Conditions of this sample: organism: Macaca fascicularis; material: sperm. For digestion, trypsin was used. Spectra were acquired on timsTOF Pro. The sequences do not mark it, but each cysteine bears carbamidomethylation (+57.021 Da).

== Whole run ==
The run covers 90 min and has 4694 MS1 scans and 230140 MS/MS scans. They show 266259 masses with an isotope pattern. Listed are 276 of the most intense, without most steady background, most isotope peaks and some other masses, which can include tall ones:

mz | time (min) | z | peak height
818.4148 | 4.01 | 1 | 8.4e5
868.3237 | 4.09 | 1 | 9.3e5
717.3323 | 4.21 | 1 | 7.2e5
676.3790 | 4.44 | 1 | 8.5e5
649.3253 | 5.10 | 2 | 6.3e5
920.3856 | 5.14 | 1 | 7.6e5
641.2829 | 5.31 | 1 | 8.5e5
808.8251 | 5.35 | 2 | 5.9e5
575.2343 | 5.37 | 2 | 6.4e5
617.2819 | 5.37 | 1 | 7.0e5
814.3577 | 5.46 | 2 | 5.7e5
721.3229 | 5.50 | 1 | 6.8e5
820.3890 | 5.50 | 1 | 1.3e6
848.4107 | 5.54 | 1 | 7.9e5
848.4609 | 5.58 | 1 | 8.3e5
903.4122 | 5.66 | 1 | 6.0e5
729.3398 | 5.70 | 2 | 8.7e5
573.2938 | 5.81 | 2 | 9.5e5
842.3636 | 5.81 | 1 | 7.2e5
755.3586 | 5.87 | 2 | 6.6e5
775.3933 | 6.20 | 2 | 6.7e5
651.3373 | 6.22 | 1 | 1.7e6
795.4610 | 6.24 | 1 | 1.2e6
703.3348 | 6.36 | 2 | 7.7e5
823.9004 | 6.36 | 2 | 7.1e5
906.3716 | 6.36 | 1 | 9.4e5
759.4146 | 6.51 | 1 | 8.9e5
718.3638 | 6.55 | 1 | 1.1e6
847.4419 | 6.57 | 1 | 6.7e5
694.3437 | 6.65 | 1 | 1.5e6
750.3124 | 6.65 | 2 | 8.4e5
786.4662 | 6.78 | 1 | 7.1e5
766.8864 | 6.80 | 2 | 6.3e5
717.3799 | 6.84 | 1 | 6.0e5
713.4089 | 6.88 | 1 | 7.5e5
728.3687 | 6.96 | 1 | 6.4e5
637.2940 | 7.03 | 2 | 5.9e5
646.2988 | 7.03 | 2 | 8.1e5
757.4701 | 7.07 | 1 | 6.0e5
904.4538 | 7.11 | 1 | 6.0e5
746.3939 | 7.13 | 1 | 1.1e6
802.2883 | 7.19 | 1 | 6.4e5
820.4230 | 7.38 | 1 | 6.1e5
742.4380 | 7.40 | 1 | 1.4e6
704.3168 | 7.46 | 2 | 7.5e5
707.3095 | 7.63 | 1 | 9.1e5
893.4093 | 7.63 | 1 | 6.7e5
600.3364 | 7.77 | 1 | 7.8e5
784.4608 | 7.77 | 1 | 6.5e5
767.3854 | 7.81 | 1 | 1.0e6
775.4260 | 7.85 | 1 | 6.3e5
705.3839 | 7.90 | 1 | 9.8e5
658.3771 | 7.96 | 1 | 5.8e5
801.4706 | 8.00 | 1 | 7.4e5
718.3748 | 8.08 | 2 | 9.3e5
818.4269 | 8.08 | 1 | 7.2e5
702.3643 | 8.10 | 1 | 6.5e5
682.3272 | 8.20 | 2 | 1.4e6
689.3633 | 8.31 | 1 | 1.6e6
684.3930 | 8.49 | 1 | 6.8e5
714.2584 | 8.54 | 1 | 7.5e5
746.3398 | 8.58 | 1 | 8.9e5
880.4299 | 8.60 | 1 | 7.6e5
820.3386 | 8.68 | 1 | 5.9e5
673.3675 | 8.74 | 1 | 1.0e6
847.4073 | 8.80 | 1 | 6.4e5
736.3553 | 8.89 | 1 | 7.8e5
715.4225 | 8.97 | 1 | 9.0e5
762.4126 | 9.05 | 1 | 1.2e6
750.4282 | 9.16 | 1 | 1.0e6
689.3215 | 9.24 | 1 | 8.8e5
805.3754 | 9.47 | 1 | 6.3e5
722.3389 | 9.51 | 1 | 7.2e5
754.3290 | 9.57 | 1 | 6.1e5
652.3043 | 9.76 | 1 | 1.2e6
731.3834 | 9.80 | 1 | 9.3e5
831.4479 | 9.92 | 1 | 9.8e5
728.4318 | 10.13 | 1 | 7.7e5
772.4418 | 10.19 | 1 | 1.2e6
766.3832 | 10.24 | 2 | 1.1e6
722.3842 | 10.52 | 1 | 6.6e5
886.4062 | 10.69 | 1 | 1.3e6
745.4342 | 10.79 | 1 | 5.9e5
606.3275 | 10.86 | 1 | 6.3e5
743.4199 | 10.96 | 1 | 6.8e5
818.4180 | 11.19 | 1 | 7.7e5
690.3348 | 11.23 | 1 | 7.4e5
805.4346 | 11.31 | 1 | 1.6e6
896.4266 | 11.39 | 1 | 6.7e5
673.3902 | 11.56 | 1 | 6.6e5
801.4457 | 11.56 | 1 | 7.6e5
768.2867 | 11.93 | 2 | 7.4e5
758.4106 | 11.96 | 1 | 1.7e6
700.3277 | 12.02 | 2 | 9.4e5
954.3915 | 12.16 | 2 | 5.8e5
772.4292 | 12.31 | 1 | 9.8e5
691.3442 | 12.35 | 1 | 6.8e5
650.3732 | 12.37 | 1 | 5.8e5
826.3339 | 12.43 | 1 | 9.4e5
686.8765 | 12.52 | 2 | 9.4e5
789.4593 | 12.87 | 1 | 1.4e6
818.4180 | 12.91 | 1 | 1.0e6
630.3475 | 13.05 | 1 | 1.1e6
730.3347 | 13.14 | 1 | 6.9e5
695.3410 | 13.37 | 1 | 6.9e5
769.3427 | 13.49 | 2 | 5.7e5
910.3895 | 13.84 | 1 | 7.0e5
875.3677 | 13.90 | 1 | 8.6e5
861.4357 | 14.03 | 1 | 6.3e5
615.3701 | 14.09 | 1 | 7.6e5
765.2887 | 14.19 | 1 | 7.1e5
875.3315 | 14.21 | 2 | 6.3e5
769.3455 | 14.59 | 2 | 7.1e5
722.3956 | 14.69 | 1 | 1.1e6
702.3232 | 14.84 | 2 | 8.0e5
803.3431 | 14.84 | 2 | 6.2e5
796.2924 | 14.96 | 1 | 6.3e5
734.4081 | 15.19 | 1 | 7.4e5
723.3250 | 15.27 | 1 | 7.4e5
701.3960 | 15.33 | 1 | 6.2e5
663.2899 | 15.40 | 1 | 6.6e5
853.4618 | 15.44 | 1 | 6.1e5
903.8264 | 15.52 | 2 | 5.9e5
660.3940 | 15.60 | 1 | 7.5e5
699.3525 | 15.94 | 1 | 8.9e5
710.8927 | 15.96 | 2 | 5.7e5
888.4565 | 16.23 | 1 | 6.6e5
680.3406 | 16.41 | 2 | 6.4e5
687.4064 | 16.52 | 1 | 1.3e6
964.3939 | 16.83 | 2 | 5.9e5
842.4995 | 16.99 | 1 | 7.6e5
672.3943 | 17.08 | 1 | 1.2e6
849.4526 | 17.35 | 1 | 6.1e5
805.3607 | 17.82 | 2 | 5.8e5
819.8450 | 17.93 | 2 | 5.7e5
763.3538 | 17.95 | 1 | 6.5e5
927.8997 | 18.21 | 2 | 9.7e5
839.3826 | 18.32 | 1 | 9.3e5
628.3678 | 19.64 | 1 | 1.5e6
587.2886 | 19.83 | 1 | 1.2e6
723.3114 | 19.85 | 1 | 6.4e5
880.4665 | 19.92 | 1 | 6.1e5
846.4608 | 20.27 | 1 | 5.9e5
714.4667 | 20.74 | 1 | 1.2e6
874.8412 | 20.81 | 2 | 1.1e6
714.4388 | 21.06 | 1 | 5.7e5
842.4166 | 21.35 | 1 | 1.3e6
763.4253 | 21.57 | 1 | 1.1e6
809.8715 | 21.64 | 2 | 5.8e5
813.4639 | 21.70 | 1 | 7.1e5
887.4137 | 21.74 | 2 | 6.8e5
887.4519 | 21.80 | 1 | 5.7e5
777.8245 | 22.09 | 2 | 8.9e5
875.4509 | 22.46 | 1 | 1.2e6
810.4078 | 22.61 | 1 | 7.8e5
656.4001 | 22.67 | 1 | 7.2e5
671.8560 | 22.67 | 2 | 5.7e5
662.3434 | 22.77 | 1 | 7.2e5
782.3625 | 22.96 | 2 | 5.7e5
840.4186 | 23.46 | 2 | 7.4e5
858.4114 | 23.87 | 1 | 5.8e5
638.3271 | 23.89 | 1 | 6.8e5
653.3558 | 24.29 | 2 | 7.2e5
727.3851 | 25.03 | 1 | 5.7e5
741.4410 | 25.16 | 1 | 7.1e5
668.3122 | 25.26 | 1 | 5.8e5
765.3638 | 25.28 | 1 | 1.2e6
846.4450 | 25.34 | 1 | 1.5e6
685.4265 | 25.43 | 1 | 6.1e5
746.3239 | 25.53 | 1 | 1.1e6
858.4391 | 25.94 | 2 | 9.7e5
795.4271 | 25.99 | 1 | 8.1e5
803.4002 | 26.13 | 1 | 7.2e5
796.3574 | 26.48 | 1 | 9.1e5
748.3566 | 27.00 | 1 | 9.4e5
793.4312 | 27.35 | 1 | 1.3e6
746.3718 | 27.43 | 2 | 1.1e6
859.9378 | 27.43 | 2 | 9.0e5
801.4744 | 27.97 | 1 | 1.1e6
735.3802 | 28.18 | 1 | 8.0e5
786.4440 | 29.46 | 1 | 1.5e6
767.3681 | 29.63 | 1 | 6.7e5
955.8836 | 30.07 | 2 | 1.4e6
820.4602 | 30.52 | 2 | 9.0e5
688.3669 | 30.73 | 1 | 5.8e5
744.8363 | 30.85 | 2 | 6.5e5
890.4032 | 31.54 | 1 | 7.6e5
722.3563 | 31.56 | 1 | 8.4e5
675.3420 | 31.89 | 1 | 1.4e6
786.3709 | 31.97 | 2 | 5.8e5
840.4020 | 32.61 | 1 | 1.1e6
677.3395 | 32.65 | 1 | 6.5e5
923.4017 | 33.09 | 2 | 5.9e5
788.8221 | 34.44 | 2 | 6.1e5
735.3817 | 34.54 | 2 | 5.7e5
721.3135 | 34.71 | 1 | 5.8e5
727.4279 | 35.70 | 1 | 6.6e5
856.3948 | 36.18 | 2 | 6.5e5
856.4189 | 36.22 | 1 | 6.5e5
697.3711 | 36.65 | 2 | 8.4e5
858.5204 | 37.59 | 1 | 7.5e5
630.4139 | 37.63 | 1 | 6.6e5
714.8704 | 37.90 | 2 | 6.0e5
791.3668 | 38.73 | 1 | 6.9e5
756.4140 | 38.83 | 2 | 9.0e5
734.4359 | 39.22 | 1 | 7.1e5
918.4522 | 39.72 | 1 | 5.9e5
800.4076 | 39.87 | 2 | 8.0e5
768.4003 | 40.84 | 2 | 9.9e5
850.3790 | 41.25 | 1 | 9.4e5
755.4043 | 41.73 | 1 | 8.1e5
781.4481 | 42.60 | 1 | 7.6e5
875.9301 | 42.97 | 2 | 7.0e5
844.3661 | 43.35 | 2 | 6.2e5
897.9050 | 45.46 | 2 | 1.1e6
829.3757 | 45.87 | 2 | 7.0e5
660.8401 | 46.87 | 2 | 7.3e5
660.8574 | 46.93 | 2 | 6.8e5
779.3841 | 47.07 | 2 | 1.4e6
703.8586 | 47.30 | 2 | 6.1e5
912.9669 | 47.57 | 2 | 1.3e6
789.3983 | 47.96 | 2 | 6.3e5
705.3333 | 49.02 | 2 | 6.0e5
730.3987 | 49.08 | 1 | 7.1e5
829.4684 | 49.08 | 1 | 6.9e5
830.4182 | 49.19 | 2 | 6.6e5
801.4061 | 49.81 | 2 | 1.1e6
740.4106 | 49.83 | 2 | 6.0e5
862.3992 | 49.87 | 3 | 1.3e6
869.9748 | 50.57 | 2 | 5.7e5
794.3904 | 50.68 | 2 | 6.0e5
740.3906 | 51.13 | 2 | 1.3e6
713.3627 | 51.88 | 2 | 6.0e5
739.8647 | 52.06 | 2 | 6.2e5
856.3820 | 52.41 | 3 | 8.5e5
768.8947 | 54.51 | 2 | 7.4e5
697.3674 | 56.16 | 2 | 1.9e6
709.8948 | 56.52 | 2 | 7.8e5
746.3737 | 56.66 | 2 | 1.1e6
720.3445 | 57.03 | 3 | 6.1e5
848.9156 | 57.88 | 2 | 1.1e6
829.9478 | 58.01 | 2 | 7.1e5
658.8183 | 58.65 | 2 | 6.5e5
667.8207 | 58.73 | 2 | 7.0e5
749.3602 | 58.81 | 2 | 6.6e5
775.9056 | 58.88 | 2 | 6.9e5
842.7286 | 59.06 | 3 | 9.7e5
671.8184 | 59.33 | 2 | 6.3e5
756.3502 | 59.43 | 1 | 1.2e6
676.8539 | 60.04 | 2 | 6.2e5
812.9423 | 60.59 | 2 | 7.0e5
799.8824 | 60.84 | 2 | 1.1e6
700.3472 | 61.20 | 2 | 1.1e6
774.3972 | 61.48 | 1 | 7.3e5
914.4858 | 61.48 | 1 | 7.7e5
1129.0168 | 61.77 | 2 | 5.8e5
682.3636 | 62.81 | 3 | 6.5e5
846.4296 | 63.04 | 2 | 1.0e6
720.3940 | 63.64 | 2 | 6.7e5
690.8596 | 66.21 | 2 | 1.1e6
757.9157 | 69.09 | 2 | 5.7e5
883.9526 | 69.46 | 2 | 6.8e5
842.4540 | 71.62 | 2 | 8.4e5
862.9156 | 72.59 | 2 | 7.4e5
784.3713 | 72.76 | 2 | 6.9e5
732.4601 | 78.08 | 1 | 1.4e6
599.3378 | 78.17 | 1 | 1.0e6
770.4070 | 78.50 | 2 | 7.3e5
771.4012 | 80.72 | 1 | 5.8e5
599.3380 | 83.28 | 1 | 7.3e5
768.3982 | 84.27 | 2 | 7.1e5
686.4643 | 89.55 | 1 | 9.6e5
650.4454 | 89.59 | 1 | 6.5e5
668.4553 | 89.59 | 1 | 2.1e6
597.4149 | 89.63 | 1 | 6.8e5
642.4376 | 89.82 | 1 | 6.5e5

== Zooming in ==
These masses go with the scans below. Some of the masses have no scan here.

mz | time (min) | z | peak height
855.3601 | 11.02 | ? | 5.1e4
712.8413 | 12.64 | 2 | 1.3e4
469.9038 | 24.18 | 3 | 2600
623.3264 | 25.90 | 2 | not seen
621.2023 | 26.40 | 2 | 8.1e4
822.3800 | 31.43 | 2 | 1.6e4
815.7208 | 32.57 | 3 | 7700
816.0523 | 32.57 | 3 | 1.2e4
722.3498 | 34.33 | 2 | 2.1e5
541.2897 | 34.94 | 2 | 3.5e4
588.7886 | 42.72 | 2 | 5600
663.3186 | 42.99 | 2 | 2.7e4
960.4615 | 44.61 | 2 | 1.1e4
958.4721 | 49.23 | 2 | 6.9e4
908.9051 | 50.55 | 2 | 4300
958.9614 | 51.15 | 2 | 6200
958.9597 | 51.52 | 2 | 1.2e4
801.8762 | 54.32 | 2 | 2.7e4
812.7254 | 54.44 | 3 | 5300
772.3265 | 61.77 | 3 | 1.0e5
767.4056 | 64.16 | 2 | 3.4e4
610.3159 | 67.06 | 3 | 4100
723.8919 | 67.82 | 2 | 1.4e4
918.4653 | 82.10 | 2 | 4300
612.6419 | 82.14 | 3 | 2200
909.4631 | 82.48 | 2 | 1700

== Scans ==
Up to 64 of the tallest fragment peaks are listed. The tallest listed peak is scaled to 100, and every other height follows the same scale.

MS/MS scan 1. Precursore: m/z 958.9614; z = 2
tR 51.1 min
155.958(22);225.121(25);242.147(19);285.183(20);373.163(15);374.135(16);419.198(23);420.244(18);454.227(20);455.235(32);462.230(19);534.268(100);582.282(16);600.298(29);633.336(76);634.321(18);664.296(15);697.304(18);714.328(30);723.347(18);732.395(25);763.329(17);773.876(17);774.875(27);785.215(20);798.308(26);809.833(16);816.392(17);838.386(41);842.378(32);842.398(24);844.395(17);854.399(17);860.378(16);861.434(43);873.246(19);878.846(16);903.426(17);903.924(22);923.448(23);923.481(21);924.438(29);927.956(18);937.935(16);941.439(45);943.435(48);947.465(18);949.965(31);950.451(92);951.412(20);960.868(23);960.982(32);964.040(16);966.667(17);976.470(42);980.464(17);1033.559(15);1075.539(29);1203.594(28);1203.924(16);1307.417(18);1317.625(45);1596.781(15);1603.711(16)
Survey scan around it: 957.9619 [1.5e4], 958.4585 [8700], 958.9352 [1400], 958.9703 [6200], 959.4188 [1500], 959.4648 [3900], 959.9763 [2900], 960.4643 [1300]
Assignments: 225.121 (b2-NH3), 242.147 (b2), 454.227 (b4-H2O), 534.268 (y4), 582.282 (b5-H2O), 600.298 (b5), 633.336 (y5), 697.304 (b6-NH3), 714.328 (b6), 723.347 (y12++), 732.395 (y6), 773.876 (y13++), 838.386 (y14++), 842.398 (b7), 861.434 (y7), 923.448 (b8-H2O), 924.438 (b8-NH3), 949.965 (prec-H2O++), 950.451 (prec-NH3++), 976.470 (y8), 1075.539 (y9), 1203.594 (y10), 1317.625 (y11)
Proposed peptide: LQQ(+0.98)TQNQVDEVVDIMR - 0.90; else LQQTQ(+0.98)NQVDEVVDIMR - 0.05
Too few site-determining ions to place the modification firmly.

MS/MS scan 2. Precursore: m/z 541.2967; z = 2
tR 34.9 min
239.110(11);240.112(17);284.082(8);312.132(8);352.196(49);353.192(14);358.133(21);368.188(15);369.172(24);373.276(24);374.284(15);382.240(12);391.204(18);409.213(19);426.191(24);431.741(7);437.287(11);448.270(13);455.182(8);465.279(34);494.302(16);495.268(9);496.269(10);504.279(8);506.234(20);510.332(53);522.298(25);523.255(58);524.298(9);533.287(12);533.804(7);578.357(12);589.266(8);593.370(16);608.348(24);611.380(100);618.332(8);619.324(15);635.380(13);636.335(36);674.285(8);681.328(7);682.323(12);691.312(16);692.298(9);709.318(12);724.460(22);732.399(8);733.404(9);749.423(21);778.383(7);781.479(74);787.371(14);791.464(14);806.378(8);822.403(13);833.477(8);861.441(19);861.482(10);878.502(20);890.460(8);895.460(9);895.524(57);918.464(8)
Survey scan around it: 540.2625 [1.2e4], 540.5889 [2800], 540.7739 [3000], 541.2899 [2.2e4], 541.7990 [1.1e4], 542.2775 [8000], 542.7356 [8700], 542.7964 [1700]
Assignments: 239.110 (internal TH), 284.082 (b3-NH3), 352.196 (internal ITH), 358.133 (b4), 373.276 (y3), 382.240 (y7-H2O++), 409.213 (internal GITH), 448.270 (y8++), 465.279 (internal ITHL), 504.279 (y9-NH3++), 510.332 (y4), 593.370 (y5-H2O), 611.380 (y5), 691.312 (b7-H2O), 692.298 (b7-NH3), 709.318 (b7), 724.460 (y6), 781.479 (y7), 822.403 (b8), 878.502 (y8-NH3), 895.524 (y8), 918.464 (b9-NH3)
Proposed peptide: GENGITHLIK - 0.99

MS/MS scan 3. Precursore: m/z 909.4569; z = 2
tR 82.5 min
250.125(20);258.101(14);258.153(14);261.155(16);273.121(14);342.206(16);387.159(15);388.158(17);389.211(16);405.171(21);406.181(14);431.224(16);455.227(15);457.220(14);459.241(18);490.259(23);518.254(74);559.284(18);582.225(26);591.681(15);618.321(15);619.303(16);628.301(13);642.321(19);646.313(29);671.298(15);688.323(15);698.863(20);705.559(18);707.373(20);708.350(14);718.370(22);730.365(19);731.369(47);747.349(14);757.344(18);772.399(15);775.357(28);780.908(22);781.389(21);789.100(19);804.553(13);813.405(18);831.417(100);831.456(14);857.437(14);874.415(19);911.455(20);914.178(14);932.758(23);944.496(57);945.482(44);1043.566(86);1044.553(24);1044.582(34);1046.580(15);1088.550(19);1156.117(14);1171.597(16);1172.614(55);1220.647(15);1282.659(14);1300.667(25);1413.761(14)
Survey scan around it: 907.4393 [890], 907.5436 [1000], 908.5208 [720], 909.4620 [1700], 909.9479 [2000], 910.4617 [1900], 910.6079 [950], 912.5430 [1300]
Assignments: 258.101 (b3), 261.155 (internal FL), 387.159 (b4-H2O), 389.211 (internal FLQ), 405.171 (b4), 431.224 (internal ST(-18.01)FL), 490.259 (a5), 518.254 (b5), 618.321 (a6), 628.301 (b6-H2O), 642.321 (y11-NH3++), 646.313 (b6), 698.863 (y12-NH3++), 707.373 (y12++), 730.365 (y6), 757.344 (b7-H2O), 772.399 (y13-NH3++), 775.357 (b7), 780.908 (y13++), 813.405 (y7-H2O), 831.417 (y7), 857.437 (y15-NH3++), 874.415 (b8), 944.496 (y8), 1043.566 (y9), 1088.550 (b10), 1171.597 (b11-H2O), 1172.614 (y10), 1282.659 (y11-H2O), 1300.667 (y11), 1413.761 (y12)
Proposed peptide: SST(-18.01)FLQEVITTVYGYK - 0.40; else S(-18.01)STFLQEVITTVYGYK - 0.25; else SS(-18.01)TFLQEVITTVYGYK - 0.25
Too few site-determining ions to place the modification firmly.

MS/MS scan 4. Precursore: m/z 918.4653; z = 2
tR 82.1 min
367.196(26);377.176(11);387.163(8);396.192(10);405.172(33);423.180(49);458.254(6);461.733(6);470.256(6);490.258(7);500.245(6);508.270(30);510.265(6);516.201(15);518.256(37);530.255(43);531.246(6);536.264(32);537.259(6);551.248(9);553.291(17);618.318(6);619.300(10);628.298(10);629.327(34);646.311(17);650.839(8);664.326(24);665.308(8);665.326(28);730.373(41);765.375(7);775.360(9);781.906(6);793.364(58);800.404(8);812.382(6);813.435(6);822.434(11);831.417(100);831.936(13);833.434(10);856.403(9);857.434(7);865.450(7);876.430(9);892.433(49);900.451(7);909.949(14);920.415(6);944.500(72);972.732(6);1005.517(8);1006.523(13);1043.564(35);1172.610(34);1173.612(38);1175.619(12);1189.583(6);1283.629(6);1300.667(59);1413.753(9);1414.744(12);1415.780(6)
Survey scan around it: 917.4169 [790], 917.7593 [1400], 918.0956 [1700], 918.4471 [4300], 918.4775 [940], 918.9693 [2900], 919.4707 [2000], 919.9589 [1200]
Assignments: 367.196 (y3), 405.172 (b4-H2O), 423.180 (b4), 470.256 (internal LQEV), 490.258 (internal TFLQ), 508.270 (a5), 518.256 (b5-H2O), 530.255 (y4), 536.264 (b5), 629.327 (y5), 646.311 (b6-H2O), 650.839 (y11++), 664.326 (b6), 730.373 (y6), 765.375 (a7), 775.360 (b7-H2O), 793.364 (b7), 822.434 (y14-H2O++), 831.417 (y7), 892.433 (b8), 909.949 (prec-NH3++), 944.500 (y8), 1005.517 (b9), 1043.564 (y9), 1172.610 (y10), 1173.612 (y10 isotope), 1189.583 (b11-H2O), 1283.629 (y11-NH3), 1300.667 (y11), 1413.753 (y12)
Proposed peptide: SSTFLQEVITTVYGYK - 0.99

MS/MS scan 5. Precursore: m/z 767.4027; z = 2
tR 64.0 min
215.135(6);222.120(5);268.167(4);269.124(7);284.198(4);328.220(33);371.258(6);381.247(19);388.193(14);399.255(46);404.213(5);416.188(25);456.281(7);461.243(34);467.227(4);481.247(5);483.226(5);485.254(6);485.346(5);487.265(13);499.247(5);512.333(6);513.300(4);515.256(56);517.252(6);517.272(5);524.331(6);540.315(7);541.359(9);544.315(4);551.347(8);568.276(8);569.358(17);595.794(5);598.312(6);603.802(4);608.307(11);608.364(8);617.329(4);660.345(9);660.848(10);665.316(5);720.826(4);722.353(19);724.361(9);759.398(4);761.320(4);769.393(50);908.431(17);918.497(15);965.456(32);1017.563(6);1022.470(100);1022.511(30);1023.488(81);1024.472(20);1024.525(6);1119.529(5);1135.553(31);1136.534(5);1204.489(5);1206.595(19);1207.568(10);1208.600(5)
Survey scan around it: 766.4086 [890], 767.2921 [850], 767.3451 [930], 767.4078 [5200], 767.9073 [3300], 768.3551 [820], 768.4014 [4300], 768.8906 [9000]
Assignments: 215.135 (b2), 328.220 (b3), 381.247 (b4-H2O), 399.255 (b4), 404.213 (y3), 461.243 (y4), 483.226 (y8++), 512.333 (b5), 551.347 (b6-H2O), 568.276 (y10++), 569.358 (b6), 603.802 (y11++), 608.307 (y5), 608.364 (b7-H2O), 660.345 (y12++), 660.848 (y12++ isotope), 722.353 (y6), 908.431 (y7), 965.456 (y8), 1022.470 (y9), 1135.553 (y10), 1206.595 (y11)
Proposed peptide: TLLAIGGWNFGTQR - 0.99

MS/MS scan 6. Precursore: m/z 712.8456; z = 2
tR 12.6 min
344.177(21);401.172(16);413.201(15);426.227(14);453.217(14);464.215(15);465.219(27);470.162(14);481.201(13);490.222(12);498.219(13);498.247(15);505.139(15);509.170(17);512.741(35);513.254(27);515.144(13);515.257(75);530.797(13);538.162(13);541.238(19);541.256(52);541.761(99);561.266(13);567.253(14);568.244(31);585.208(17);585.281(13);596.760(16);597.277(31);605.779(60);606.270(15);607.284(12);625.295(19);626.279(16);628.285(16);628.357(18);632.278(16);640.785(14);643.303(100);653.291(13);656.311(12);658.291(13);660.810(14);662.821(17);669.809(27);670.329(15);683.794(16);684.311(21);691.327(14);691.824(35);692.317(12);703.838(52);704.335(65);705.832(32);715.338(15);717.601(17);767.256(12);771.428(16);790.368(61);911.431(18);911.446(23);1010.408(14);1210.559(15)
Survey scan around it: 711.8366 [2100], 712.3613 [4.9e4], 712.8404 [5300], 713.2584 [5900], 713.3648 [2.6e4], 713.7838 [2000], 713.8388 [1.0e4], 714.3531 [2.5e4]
Assignments: 344.177 (b3), 401.172 (y3-NH3), 464.215 (y7++), 498.219 (y4-NH3), 498.247 (b5), 512.741 (y8++), 515.257 (y4), 541.256 (y9++), 561.266 (b10++), 597.277 (y10-NH3++), 605.779 (y10++), 625.295 (y5-H2O), 626.279 (y5-NH3), 643.303 (y5), 703.838 (prec-H2O++), 704.335 (prec-NH3++), 790.368 (y6), 1210.559 (y10)
Proposed peptide: TLEGPHFQPNER - 0.99

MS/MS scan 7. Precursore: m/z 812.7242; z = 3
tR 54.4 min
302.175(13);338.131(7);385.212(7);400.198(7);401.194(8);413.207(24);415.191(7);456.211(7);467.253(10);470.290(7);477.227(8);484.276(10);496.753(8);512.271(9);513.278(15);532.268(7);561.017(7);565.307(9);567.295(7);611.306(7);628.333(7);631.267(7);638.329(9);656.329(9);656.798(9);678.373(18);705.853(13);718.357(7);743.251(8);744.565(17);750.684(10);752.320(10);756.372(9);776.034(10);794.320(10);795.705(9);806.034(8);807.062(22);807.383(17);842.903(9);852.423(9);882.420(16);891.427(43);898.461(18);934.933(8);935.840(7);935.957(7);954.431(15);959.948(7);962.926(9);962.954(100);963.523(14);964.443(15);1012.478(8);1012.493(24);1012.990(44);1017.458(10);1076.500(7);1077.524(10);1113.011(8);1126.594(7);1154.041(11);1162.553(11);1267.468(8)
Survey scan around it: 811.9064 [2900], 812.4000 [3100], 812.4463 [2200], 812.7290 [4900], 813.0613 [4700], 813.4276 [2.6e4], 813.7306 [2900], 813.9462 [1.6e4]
Assignments: 385.212 (y4-NH3), 413.207 (b4), 512.271 (b5), 565.307 (y5), 628.333 (y11-H2O++), 638.329 (b7-H2O), 656.329 (b7), 705.853 (y12++), 807.062 (prec-NH3+++), 882.420 (b9), 954.431 (y18-NH3++), 962.954 (y18++), 963.523 (y9), 1012.493 (y19++), 1012.990 (y19++ isotope), 1076.500 (y20++), 1126.594 (y10)
Proposed peptide: IGNQVGSPESGHFYGLDLYGGLR - 0.90

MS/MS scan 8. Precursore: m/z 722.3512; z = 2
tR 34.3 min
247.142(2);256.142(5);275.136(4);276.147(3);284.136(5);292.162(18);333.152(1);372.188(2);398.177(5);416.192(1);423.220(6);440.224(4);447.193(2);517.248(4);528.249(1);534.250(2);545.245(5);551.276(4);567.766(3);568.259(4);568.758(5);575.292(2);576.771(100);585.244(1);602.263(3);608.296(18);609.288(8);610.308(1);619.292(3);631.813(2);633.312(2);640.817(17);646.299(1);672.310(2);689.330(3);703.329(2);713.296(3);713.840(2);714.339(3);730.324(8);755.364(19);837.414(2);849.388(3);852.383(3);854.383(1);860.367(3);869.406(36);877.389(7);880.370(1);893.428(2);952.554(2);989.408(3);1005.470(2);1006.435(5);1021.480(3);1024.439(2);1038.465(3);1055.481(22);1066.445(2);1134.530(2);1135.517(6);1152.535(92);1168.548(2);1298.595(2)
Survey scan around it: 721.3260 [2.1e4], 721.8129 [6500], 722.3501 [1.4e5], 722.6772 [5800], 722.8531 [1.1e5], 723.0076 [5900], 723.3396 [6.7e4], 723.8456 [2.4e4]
Assignments: 256.142 (internal PW-CO), 275.136 (b2-NH3), 284.136 (internal PW), 292.162 (b2), 333.152 (internal FGQ), 372.188 (b3-NH3), 398.177 (internal PWN), 423.220 (y3), 447.193 (internal NFGQ), 528.249 (y8++), 534.250 (y4-NH3), 545.245 (internal PWNF), 551.276 (y4), 567.766 (y9-H2O++), 568.259 (y9-NH3++), 568.758 (y9-NH3++ isotope), 575.292 (b4), 576.771 (y9++), 602.263 (internal PWNFG), 608.296 (y5), 631.813 (y10-H2O++), 640.817 (y10++), 672.310 (b5-NH3), 689.330 (b5), 713.840 (prec-NH3++), 730.324 (internal PWNFGQ), 755.364 (y6), 852.383 (y7-NH3), 869.406 (y7), 893.428 (b7), 1021.480 (b8), 1038.465 (y8-NH3), 1055.481 (y8), 1134.530 (y9-H2O), 1135.517 (y9-NH3), 1152.535 (y9), 1168.548 (b9)
Proposed peptide: YKPWNFGQFEK - 0.99

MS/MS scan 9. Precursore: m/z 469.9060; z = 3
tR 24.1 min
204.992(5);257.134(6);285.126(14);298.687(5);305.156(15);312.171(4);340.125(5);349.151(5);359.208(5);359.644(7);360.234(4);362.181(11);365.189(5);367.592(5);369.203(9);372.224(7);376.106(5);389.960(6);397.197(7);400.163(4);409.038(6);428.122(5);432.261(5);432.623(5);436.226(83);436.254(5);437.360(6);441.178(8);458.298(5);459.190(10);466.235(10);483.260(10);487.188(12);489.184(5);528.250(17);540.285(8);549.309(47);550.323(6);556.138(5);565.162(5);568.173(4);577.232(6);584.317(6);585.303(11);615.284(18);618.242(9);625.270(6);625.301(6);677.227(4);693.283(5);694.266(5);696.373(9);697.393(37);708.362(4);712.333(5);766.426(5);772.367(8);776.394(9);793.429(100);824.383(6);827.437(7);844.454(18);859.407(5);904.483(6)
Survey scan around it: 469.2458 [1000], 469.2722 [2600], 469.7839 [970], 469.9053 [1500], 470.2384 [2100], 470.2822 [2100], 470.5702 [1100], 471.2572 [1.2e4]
Assignments: 305.156 (y2-NH3), 362.181 (y3-NH3), 436.226 (y4), 487.188 (b4), 528.250 (internal DFHK), 549.309 (y5), 615.284 (b5), 696.373 (y6), 712.333 (b6), 776.394 (y7-NH3), 793.429 (y7), 859.407 (b7)
Proposed peptide: SDFHKPFLGGFR - 0.90

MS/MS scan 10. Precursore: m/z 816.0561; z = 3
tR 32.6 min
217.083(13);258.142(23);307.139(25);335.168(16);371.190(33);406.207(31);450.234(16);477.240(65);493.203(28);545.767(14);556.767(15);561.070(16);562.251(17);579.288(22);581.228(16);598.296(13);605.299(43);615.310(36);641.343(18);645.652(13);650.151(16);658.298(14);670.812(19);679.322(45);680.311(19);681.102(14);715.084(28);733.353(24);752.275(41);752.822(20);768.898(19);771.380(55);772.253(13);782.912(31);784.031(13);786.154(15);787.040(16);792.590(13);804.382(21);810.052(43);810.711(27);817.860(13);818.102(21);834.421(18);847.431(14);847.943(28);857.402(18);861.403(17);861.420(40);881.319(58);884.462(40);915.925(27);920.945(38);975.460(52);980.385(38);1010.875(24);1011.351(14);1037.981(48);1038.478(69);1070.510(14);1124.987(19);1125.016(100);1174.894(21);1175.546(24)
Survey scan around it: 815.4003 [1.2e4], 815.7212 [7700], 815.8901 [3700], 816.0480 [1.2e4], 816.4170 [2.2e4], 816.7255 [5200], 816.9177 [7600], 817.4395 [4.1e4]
Assignments: 258.142 (y2-NH3), 406.207 (y3), 477.240 (y4), 605.299 (y5), 658.298 (b6), 670.812 (b12-NH3++), 679.322 (b12++), 733.353 (y6), 771.380 (b7), 810.052 (prec-NH3+++), 861.420 (y7), 884.462 (b8), 920.945 (b16++), 975.460 (y8)
Proposed peptide: KTDTDPLLQTDELNQQQAMQK isolated at M+1 - 0.35; else KTDTDPLLQ(+0.98)TDELNQQQAMQK - 0.35; else KTDTDPLLQTDELN(+0.98)QQQAMQK - 0.05

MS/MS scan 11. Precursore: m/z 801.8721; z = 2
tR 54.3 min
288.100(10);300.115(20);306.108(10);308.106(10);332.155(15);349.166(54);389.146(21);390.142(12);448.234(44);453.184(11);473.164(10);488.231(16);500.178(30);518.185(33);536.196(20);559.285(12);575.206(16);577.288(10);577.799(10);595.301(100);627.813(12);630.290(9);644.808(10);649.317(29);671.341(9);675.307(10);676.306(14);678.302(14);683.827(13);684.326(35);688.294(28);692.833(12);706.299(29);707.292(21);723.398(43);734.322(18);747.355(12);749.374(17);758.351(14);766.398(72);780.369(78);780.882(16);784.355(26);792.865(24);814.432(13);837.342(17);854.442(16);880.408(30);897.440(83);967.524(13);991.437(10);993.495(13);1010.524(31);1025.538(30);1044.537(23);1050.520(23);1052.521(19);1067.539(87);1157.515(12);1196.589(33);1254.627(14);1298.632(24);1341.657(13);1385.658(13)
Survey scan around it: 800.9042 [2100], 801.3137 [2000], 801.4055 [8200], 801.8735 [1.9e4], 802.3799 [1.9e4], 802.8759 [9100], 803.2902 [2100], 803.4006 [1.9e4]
Assignments: 288.100 (b3-H2O), 306.108 (b3), 349.166 (y3), 389.146 (b4-H2O), 448.234 (y4), 518.185 (b5-H2O), 536.196 (b5), 575.206 (b6-H2O), 577.288 (y5-H2O), 595.301 (y5), 649.317 (y11++), 678.302 (a7), 683.827 (y12-H2O++), 684.326 (y12-NH3++), 688.294 (b7-H2O), 692.833 (y12++), 706.299 (b7), 749.374 (y6-NH3), 758.351 (y13++), 766.398 (y6), 792.865 (prec-H2O++), 837.342 (b8), 880.408 (y7-NH3), 897.440 (y7), 993.495 (y8-NH3), 1010.524 (y8), 1050.520 (y9-NH3), 1067.539 (y9), 1196.589 (y10)
Proposed peptide: SMSTEGLMK(+43.01)FVDSK - 0.90

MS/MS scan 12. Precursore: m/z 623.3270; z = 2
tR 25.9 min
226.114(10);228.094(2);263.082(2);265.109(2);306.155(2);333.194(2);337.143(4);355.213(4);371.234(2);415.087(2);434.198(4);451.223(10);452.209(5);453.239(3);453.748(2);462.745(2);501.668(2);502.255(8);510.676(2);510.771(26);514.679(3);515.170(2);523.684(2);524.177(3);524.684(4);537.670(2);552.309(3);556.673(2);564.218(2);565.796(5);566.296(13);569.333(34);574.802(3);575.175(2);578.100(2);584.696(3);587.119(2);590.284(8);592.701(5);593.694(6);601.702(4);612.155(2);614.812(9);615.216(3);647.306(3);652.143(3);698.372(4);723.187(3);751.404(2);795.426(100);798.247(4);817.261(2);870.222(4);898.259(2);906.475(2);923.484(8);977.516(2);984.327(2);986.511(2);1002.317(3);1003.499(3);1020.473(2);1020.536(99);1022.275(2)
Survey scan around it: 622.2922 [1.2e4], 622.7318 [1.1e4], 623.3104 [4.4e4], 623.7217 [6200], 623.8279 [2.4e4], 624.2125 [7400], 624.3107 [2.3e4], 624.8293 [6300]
Assignments: 226.114 (b2), 371.234 (y3), 434.198 (b4-NH3), 451.223 (b4), 452.209 (internal PQPE), 453.239 (y8-H2O++), 502.255 (y9-NH3++), 510.771 (y9++), 552.309 (y5-NH3), 565.796 (y10-H2O++), 569.333 (y5), 574.802 (y10++), 614.812 (prec-NH3++), 698.372 (y6), 795.426 (y7), 923.484 (y8), 1003.499 (y9-NH3), 1020.536 (y9)
Proposed peptide: PQPQPEPTPVR - 0.99

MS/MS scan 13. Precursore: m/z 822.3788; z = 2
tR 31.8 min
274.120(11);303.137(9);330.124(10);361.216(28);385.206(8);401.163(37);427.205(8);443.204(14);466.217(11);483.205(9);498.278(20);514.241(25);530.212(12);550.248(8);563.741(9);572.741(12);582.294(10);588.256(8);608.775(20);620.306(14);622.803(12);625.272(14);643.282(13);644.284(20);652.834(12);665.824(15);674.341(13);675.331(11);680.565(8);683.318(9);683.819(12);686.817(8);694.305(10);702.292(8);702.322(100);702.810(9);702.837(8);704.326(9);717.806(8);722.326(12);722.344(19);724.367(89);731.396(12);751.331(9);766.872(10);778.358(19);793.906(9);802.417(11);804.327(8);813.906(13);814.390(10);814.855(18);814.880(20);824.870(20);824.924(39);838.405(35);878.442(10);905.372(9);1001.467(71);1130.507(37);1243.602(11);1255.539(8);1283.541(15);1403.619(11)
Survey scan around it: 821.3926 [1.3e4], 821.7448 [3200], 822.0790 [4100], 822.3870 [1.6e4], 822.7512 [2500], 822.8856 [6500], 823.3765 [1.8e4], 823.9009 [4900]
Assignments: 330.124 (internal EAE), 361.216 (y3), 401.163 (b4), 498.278 (y4), 514.241 (b5), 625.272 (b6-H2O), 643.282 (b6), 686.817 (y11++), 722.344 (y12++), 724.367 (y6), 778.358 (y13-NH3++), 838.405 (y7), 1001.467 (y8), 1130.507 (y9), 1243.602 (y10), 1255.539 (a11), 1283.541 (b11)
Proposed peptide: AEAELEYNPEHVSR - 0.99

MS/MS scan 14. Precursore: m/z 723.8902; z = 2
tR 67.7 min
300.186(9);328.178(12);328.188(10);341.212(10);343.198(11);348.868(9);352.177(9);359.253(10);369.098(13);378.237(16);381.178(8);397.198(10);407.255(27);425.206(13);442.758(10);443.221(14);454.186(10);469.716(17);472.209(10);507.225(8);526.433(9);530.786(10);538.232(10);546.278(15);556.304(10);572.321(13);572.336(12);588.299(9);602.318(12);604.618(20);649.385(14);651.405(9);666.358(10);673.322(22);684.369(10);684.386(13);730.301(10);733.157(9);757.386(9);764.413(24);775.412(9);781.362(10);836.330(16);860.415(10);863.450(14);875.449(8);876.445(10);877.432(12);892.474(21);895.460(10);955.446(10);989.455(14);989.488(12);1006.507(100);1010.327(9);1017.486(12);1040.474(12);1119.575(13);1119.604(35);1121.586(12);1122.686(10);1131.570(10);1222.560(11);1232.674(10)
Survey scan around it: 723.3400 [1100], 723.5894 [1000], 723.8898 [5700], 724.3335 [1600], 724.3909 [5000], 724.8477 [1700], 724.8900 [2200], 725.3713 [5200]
Assignments: 300.186 (a3), 328.188 (b3), 407.255 (y3), 649.385 (y5), 666.358 (b6-NH3), 764.413 (y6), 781.362 (b7-NH3), 875.449 (y7-NH3), 892.474 (y7), 989.488 (y8-NH3), 1006.507 (y8), 1119.604 (y9), 1232.674 (y10)
Proposed peptide: VDLLNQDLEFLK - 0.99

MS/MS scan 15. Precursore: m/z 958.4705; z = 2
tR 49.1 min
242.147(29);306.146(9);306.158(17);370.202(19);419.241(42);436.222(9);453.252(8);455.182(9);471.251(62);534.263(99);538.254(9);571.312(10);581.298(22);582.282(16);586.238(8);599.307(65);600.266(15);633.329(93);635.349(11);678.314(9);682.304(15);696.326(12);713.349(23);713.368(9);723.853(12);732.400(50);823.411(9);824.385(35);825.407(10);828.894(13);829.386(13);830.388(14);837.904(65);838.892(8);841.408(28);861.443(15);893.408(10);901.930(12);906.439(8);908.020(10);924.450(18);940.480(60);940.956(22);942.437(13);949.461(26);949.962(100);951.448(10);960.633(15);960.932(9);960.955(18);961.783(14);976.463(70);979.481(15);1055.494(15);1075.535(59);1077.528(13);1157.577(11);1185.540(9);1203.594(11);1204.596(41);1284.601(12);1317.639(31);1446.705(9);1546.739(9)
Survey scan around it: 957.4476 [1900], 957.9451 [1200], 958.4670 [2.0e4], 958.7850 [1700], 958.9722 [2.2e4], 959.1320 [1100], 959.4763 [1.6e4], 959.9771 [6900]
Compared with scan 1, this peptide measures about 0.98 Da lighter. Shared peaks include scan 1's y4, y5, y6, y7, y8, y9, y10 and y11. Shifted by that mass, divided by the ion's charge: scan 1's b5 to 599.307, b6 to 713.349, b7 to 841.408, y14++ to 837.904.
Assignments: 242.147 (b2), 306.158 (y2), 370.202 (b3), 419.241 (y3), 471.251 (b4), 534.263 (y4), 571.312 (a5), 581.298 (b5-H2O), 582.282 (b5-NH3), 599.307 (b5), 633.329 (y5), 696.326 (b6-NH3), 713.349 (b6), 732.400 (y6), 823.411 (b7-H2O), 824.385 (b7-NH3), 828.894 (y14-H2O++), 829.386 (y14-NH3++), 837.904 (y14++), 841.408 (b7), 861.443 (y7), 893.408 (y15-NH3++), 901.930 (y15++), 940.480 (b8), 949.461 (prec-H2O++), 949.962 (prec-NH3++), 976.463 (y8), 1055.494 (b9), 1075.535 (y9), 1203.594 (y10), 1317.639 (y11), 1546.739 (y13)
Proposed peptide: LQQTQNQVDEVVDIMR - 0.99

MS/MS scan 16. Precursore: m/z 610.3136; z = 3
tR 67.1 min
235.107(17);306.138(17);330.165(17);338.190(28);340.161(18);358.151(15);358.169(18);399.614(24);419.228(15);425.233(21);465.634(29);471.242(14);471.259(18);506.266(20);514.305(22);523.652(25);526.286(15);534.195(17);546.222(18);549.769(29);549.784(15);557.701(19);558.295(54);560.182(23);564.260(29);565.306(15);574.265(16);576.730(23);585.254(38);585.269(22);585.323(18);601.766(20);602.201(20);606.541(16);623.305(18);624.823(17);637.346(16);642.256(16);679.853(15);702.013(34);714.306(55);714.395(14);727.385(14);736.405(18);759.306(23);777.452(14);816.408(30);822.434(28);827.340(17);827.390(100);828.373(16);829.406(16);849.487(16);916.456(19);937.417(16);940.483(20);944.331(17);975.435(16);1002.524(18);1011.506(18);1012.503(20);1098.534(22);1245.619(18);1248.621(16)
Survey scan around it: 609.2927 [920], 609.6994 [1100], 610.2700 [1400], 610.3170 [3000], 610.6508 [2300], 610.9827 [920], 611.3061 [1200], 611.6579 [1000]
Assignments: no assignments
Proposed peptide: no peptide assigned

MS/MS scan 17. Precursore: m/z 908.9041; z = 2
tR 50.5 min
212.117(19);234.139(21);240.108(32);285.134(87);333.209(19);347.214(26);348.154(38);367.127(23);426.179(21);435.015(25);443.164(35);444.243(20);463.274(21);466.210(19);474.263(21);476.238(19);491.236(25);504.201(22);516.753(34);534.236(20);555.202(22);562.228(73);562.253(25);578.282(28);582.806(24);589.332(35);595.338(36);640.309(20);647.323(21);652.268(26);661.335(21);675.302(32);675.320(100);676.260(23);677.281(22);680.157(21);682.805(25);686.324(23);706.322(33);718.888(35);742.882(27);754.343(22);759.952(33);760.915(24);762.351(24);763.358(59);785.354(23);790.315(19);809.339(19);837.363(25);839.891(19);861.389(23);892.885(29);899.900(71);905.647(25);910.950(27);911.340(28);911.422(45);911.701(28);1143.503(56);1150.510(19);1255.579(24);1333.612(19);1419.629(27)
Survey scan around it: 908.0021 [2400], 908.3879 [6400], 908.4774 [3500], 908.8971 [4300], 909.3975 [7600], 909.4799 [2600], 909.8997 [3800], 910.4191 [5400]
Assignments: 234.139 (y2), 285.134 (b2), 333.209 (y3), 444.243 (y4-H2O), 562.228 (b4), 647.323 (a5), 675.320 (b5), 762.351 (b6), 837.363 (y7), 899.900 (prec-H2O++), 1255.579 (y11)
Proposed peptide: HFNYLSFAEMDEVSK - 0.90

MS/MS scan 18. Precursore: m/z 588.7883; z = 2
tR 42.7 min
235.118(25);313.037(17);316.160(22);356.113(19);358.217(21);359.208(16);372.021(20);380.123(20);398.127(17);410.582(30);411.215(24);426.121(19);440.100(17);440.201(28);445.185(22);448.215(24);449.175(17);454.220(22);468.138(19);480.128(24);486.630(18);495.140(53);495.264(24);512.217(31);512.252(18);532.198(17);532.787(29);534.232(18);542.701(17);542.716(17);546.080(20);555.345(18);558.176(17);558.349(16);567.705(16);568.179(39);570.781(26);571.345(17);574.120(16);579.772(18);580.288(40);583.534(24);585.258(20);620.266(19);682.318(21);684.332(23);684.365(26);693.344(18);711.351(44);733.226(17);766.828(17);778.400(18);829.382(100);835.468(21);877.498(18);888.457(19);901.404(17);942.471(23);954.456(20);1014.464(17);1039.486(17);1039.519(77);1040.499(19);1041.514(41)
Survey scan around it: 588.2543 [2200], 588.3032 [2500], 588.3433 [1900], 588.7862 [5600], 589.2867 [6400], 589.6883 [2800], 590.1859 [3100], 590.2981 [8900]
Assignments: 235.118 (b2), 448.215 (y3), 495.264 (b4), 580.288 (prec-NH3++), 682.318 (y5), 711.351 (b6-H2O), 829.382 (y6), 942.471 (y7), 1039.519 (y8)
Proposed peptide: HPIFSFWDK - 0.99

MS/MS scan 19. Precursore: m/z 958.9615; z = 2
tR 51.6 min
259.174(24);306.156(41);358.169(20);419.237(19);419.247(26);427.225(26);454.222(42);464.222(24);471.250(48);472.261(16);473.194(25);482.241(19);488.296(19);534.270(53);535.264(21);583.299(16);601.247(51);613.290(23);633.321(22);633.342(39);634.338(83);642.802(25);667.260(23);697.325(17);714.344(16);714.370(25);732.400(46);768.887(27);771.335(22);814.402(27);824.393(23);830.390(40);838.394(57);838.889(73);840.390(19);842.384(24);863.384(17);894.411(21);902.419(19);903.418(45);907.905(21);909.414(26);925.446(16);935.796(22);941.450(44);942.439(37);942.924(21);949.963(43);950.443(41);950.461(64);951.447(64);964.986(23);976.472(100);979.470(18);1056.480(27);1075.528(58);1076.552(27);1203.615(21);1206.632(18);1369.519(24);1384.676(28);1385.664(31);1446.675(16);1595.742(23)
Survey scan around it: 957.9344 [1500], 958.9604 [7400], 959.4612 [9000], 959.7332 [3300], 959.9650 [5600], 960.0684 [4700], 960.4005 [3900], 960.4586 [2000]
Same precursor as scan 1 and at about the same time. A modification may sit on another residue here, which would move the fragments between the two sites. Shared peaks include scan 1's b7, y4, y5, y6, y8, y9, y10 and y14++.
Assignments: 306.156 (y2), 358.169 (internal QQT), 419.247 (y3), 454.222 (b4-NH3), 471.250 (b4), 473.194 (internal QTQN(+0.98)), 534.270 (y4), 633.342 (y5), 697.325 (b6-NH3), 714.344 (b6), 732.400 (y6), 814.402 (a7), 824.393 (b7-H2O), 838.394 (y14++), 838.889 (y14++ isotope), 842.384 (b7), 902.419 (y15++), 941.450 (b8), 949.963 (prec-H2O++), 950.461 (prec-NH3++), 976.472 (y8), 1056.480 (b9), 1075.528 (y9), 1203.615 (y10), 1446.675 (y12)
Proposed peptide: LQQTQN(+0.98)QVDEVVDIMR - 0.60; else LQQTQ(+0.98)NQVDEVVDIMR - 0.30; else LQQTQNQ(+0.98)VDEVVDIMR - 0.05
Too few site-determining ions to place the modification firmly.

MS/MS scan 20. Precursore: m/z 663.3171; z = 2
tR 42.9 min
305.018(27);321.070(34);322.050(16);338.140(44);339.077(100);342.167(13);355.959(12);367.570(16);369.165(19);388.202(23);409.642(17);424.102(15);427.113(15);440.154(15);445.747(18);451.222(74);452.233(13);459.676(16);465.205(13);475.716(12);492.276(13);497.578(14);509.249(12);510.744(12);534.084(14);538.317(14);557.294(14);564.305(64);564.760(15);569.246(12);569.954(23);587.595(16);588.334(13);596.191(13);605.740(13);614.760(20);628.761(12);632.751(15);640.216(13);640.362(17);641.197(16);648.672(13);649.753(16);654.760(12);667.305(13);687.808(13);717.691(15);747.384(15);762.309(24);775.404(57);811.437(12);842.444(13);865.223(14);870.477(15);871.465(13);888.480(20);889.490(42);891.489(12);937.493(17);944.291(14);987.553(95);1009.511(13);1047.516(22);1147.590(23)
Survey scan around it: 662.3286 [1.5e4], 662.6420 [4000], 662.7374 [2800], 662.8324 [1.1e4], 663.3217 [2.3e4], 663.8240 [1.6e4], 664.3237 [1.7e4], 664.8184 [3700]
Assignments: 338.140 (b3), 339.077 (y2), 388.202 (b7++), 451.222 (b4), 564.305 (b5), 762.309 (y6), 775.404 (b7), 870.477 (b8-H2O), 871.465 (b8-NH3), 888.480 (b8), 987.553 (b9), 1147.590 (b10)
Proposed peptide: AHEILPNLVCC - 0.99

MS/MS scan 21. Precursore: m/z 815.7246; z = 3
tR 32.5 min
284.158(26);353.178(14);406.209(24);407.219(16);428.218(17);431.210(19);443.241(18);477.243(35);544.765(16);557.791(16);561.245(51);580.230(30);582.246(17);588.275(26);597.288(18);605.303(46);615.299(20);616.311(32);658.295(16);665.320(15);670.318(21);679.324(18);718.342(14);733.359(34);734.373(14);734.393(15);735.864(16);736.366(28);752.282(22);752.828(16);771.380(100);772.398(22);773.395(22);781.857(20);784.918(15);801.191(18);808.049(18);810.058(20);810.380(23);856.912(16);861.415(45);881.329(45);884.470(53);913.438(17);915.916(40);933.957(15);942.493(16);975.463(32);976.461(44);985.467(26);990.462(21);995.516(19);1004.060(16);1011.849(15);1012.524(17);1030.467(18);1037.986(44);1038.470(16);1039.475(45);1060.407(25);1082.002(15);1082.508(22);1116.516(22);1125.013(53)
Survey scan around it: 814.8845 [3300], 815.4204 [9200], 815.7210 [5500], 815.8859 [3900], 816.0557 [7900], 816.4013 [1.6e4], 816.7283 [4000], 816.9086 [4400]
Assignments: 406.209 (y3), 431.210 (y7++), 477.243 (y4), 544.765 (y9++), 561.245 (b5), 588.275 (y5-NH3), 605.303 (y5), 658.295 (b6), 670.318 (b12-H2O++), 679.324 (b12++), 733.359 (y6), 735.864 (b13++), 736.366 (b13++ isotope), 771.380 (b7), 810.058 (prec-NH3+++), 856.912 (b15++), 861.415 (y7), 884.470 (b8), 933.957 (y16-H2O++), 975.463 (y8), 976.461 (b17-NH3++), 1012.524 (b9)
Proposed peptide: KTDTDPLLQTDELNQQQAMQK - 0.99

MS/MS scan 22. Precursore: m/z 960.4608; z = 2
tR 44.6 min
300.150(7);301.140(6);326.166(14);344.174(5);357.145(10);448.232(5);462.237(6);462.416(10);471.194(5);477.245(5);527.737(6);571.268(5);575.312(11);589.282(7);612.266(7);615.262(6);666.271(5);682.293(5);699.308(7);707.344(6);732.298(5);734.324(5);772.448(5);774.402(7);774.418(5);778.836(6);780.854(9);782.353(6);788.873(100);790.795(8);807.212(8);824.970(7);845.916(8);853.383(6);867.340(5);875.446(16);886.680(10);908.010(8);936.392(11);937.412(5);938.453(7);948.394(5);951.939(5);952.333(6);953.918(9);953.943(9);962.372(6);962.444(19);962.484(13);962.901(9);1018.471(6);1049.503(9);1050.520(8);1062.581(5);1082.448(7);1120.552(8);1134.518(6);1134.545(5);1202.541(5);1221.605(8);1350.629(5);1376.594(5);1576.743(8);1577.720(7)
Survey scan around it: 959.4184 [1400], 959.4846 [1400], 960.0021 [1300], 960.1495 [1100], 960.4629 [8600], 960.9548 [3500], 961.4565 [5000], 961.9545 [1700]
Assignments: 326.166 (b3-H2O), 344.174 (b3), 462.237 (y3), 575.312 (y4), 699.308 (b6), 774.418 (y6), 782.353 (b7-H2O), 788.873 (y14++), 853.383 (b8-H2O), 875.446 (y7), 951.939 (prec-NH3++), 962.484 (y8), 1049.503 (y9), 1120.552 (y10), 1221.605 (y11), 1350.629 (y12), 1576.743 (y14)
Proposed peptide: ETIPEETASSTAQLWEK - 0.99

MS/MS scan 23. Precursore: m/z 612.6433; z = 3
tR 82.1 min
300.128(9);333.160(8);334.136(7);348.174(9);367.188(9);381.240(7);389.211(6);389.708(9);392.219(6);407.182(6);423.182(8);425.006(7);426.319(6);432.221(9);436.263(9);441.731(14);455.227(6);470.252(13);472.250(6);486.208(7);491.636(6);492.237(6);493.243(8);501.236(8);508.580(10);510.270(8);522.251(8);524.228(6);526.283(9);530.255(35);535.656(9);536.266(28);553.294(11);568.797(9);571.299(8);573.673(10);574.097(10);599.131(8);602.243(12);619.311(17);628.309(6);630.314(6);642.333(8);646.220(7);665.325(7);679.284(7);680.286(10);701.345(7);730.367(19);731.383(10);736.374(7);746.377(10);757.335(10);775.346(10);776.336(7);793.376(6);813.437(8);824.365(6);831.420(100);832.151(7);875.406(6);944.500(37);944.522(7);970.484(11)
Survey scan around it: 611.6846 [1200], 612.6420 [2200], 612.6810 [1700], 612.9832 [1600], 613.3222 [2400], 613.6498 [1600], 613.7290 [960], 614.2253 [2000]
Same neutral mass as scan 4, in a different charge state and at about the same time. Shared peaks include scan 4's b4, b5, b7, y3, y4, y6, y7 and y8.
Assignments: 367.188 (y3), 423.182 (b4), 530.255 (y4), 536.266 (b5), 642.333 (y11-NH3++), 730.367 (y6), 775.346 (b7-H2O), 776.336 (b7-NH3), 793.376 (b7), 831.420 (y7), 875.406 (b8-NH3), 944.500 (y8)
Proposed peptide: SSTFLQEVITTVYGYK - 0.90

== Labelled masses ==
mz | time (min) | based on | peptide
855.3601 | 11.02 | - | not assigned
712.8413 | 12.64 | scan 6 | TLEGPHFQPNER
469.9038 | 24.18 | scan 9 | SDFHKPFLGGFR
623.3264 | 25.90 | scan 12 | PQPQPEPTPVR
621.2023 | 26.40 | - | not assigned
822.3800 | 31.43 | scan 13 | AEAELEYNPEHVSR
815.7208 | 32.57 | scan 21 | KTDTDPLLQTDELNQQQAMQK
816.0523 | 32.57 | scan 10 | KTDTDPLLQTDELNQQQAMQK isolated at M+1 (only a guess)
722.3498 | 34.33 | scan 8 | YKPWNFGQFEK
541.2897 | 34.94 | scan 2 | GENGITHLIK
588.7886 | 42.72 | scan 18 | HPIFSFWDK
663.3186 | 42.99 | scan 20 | AHEILPNLVCC
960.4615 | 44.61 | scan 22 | ETIPEETASSTAQLWEK
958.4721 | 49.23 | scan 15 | LQQTQNQVDEVVDIMR
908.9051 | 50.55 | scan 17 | HFNYLSFAEMDEVSK
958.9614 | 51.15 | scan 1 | LQQ(+0.98)TQNQVDEVVDIMR (site uncertain)
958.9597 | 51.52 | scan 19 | LQQTQN(+0.98)QVDEVVDIMR (site uncertain)
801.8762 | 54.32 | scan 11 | SMSTEGLMK(+43.01)FVDSK
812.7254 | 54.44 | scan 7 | IGNQVGSPESGHFYGLDLYGGLR
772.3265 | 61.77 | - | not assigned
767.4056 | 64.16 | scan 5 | TLLAIGGWNFGTQR
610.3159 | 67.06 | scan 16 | not assigned
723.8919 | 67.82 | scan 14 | VDLLNQDLEFLK
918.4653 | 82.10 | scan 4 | SSTFLQEVITTVYGYK
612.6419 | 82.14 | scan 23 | SSTFLQEVITTVYGYK
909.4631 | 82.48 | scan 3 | SST(-18.01)FLQEVITTVYGYK (site uncertain)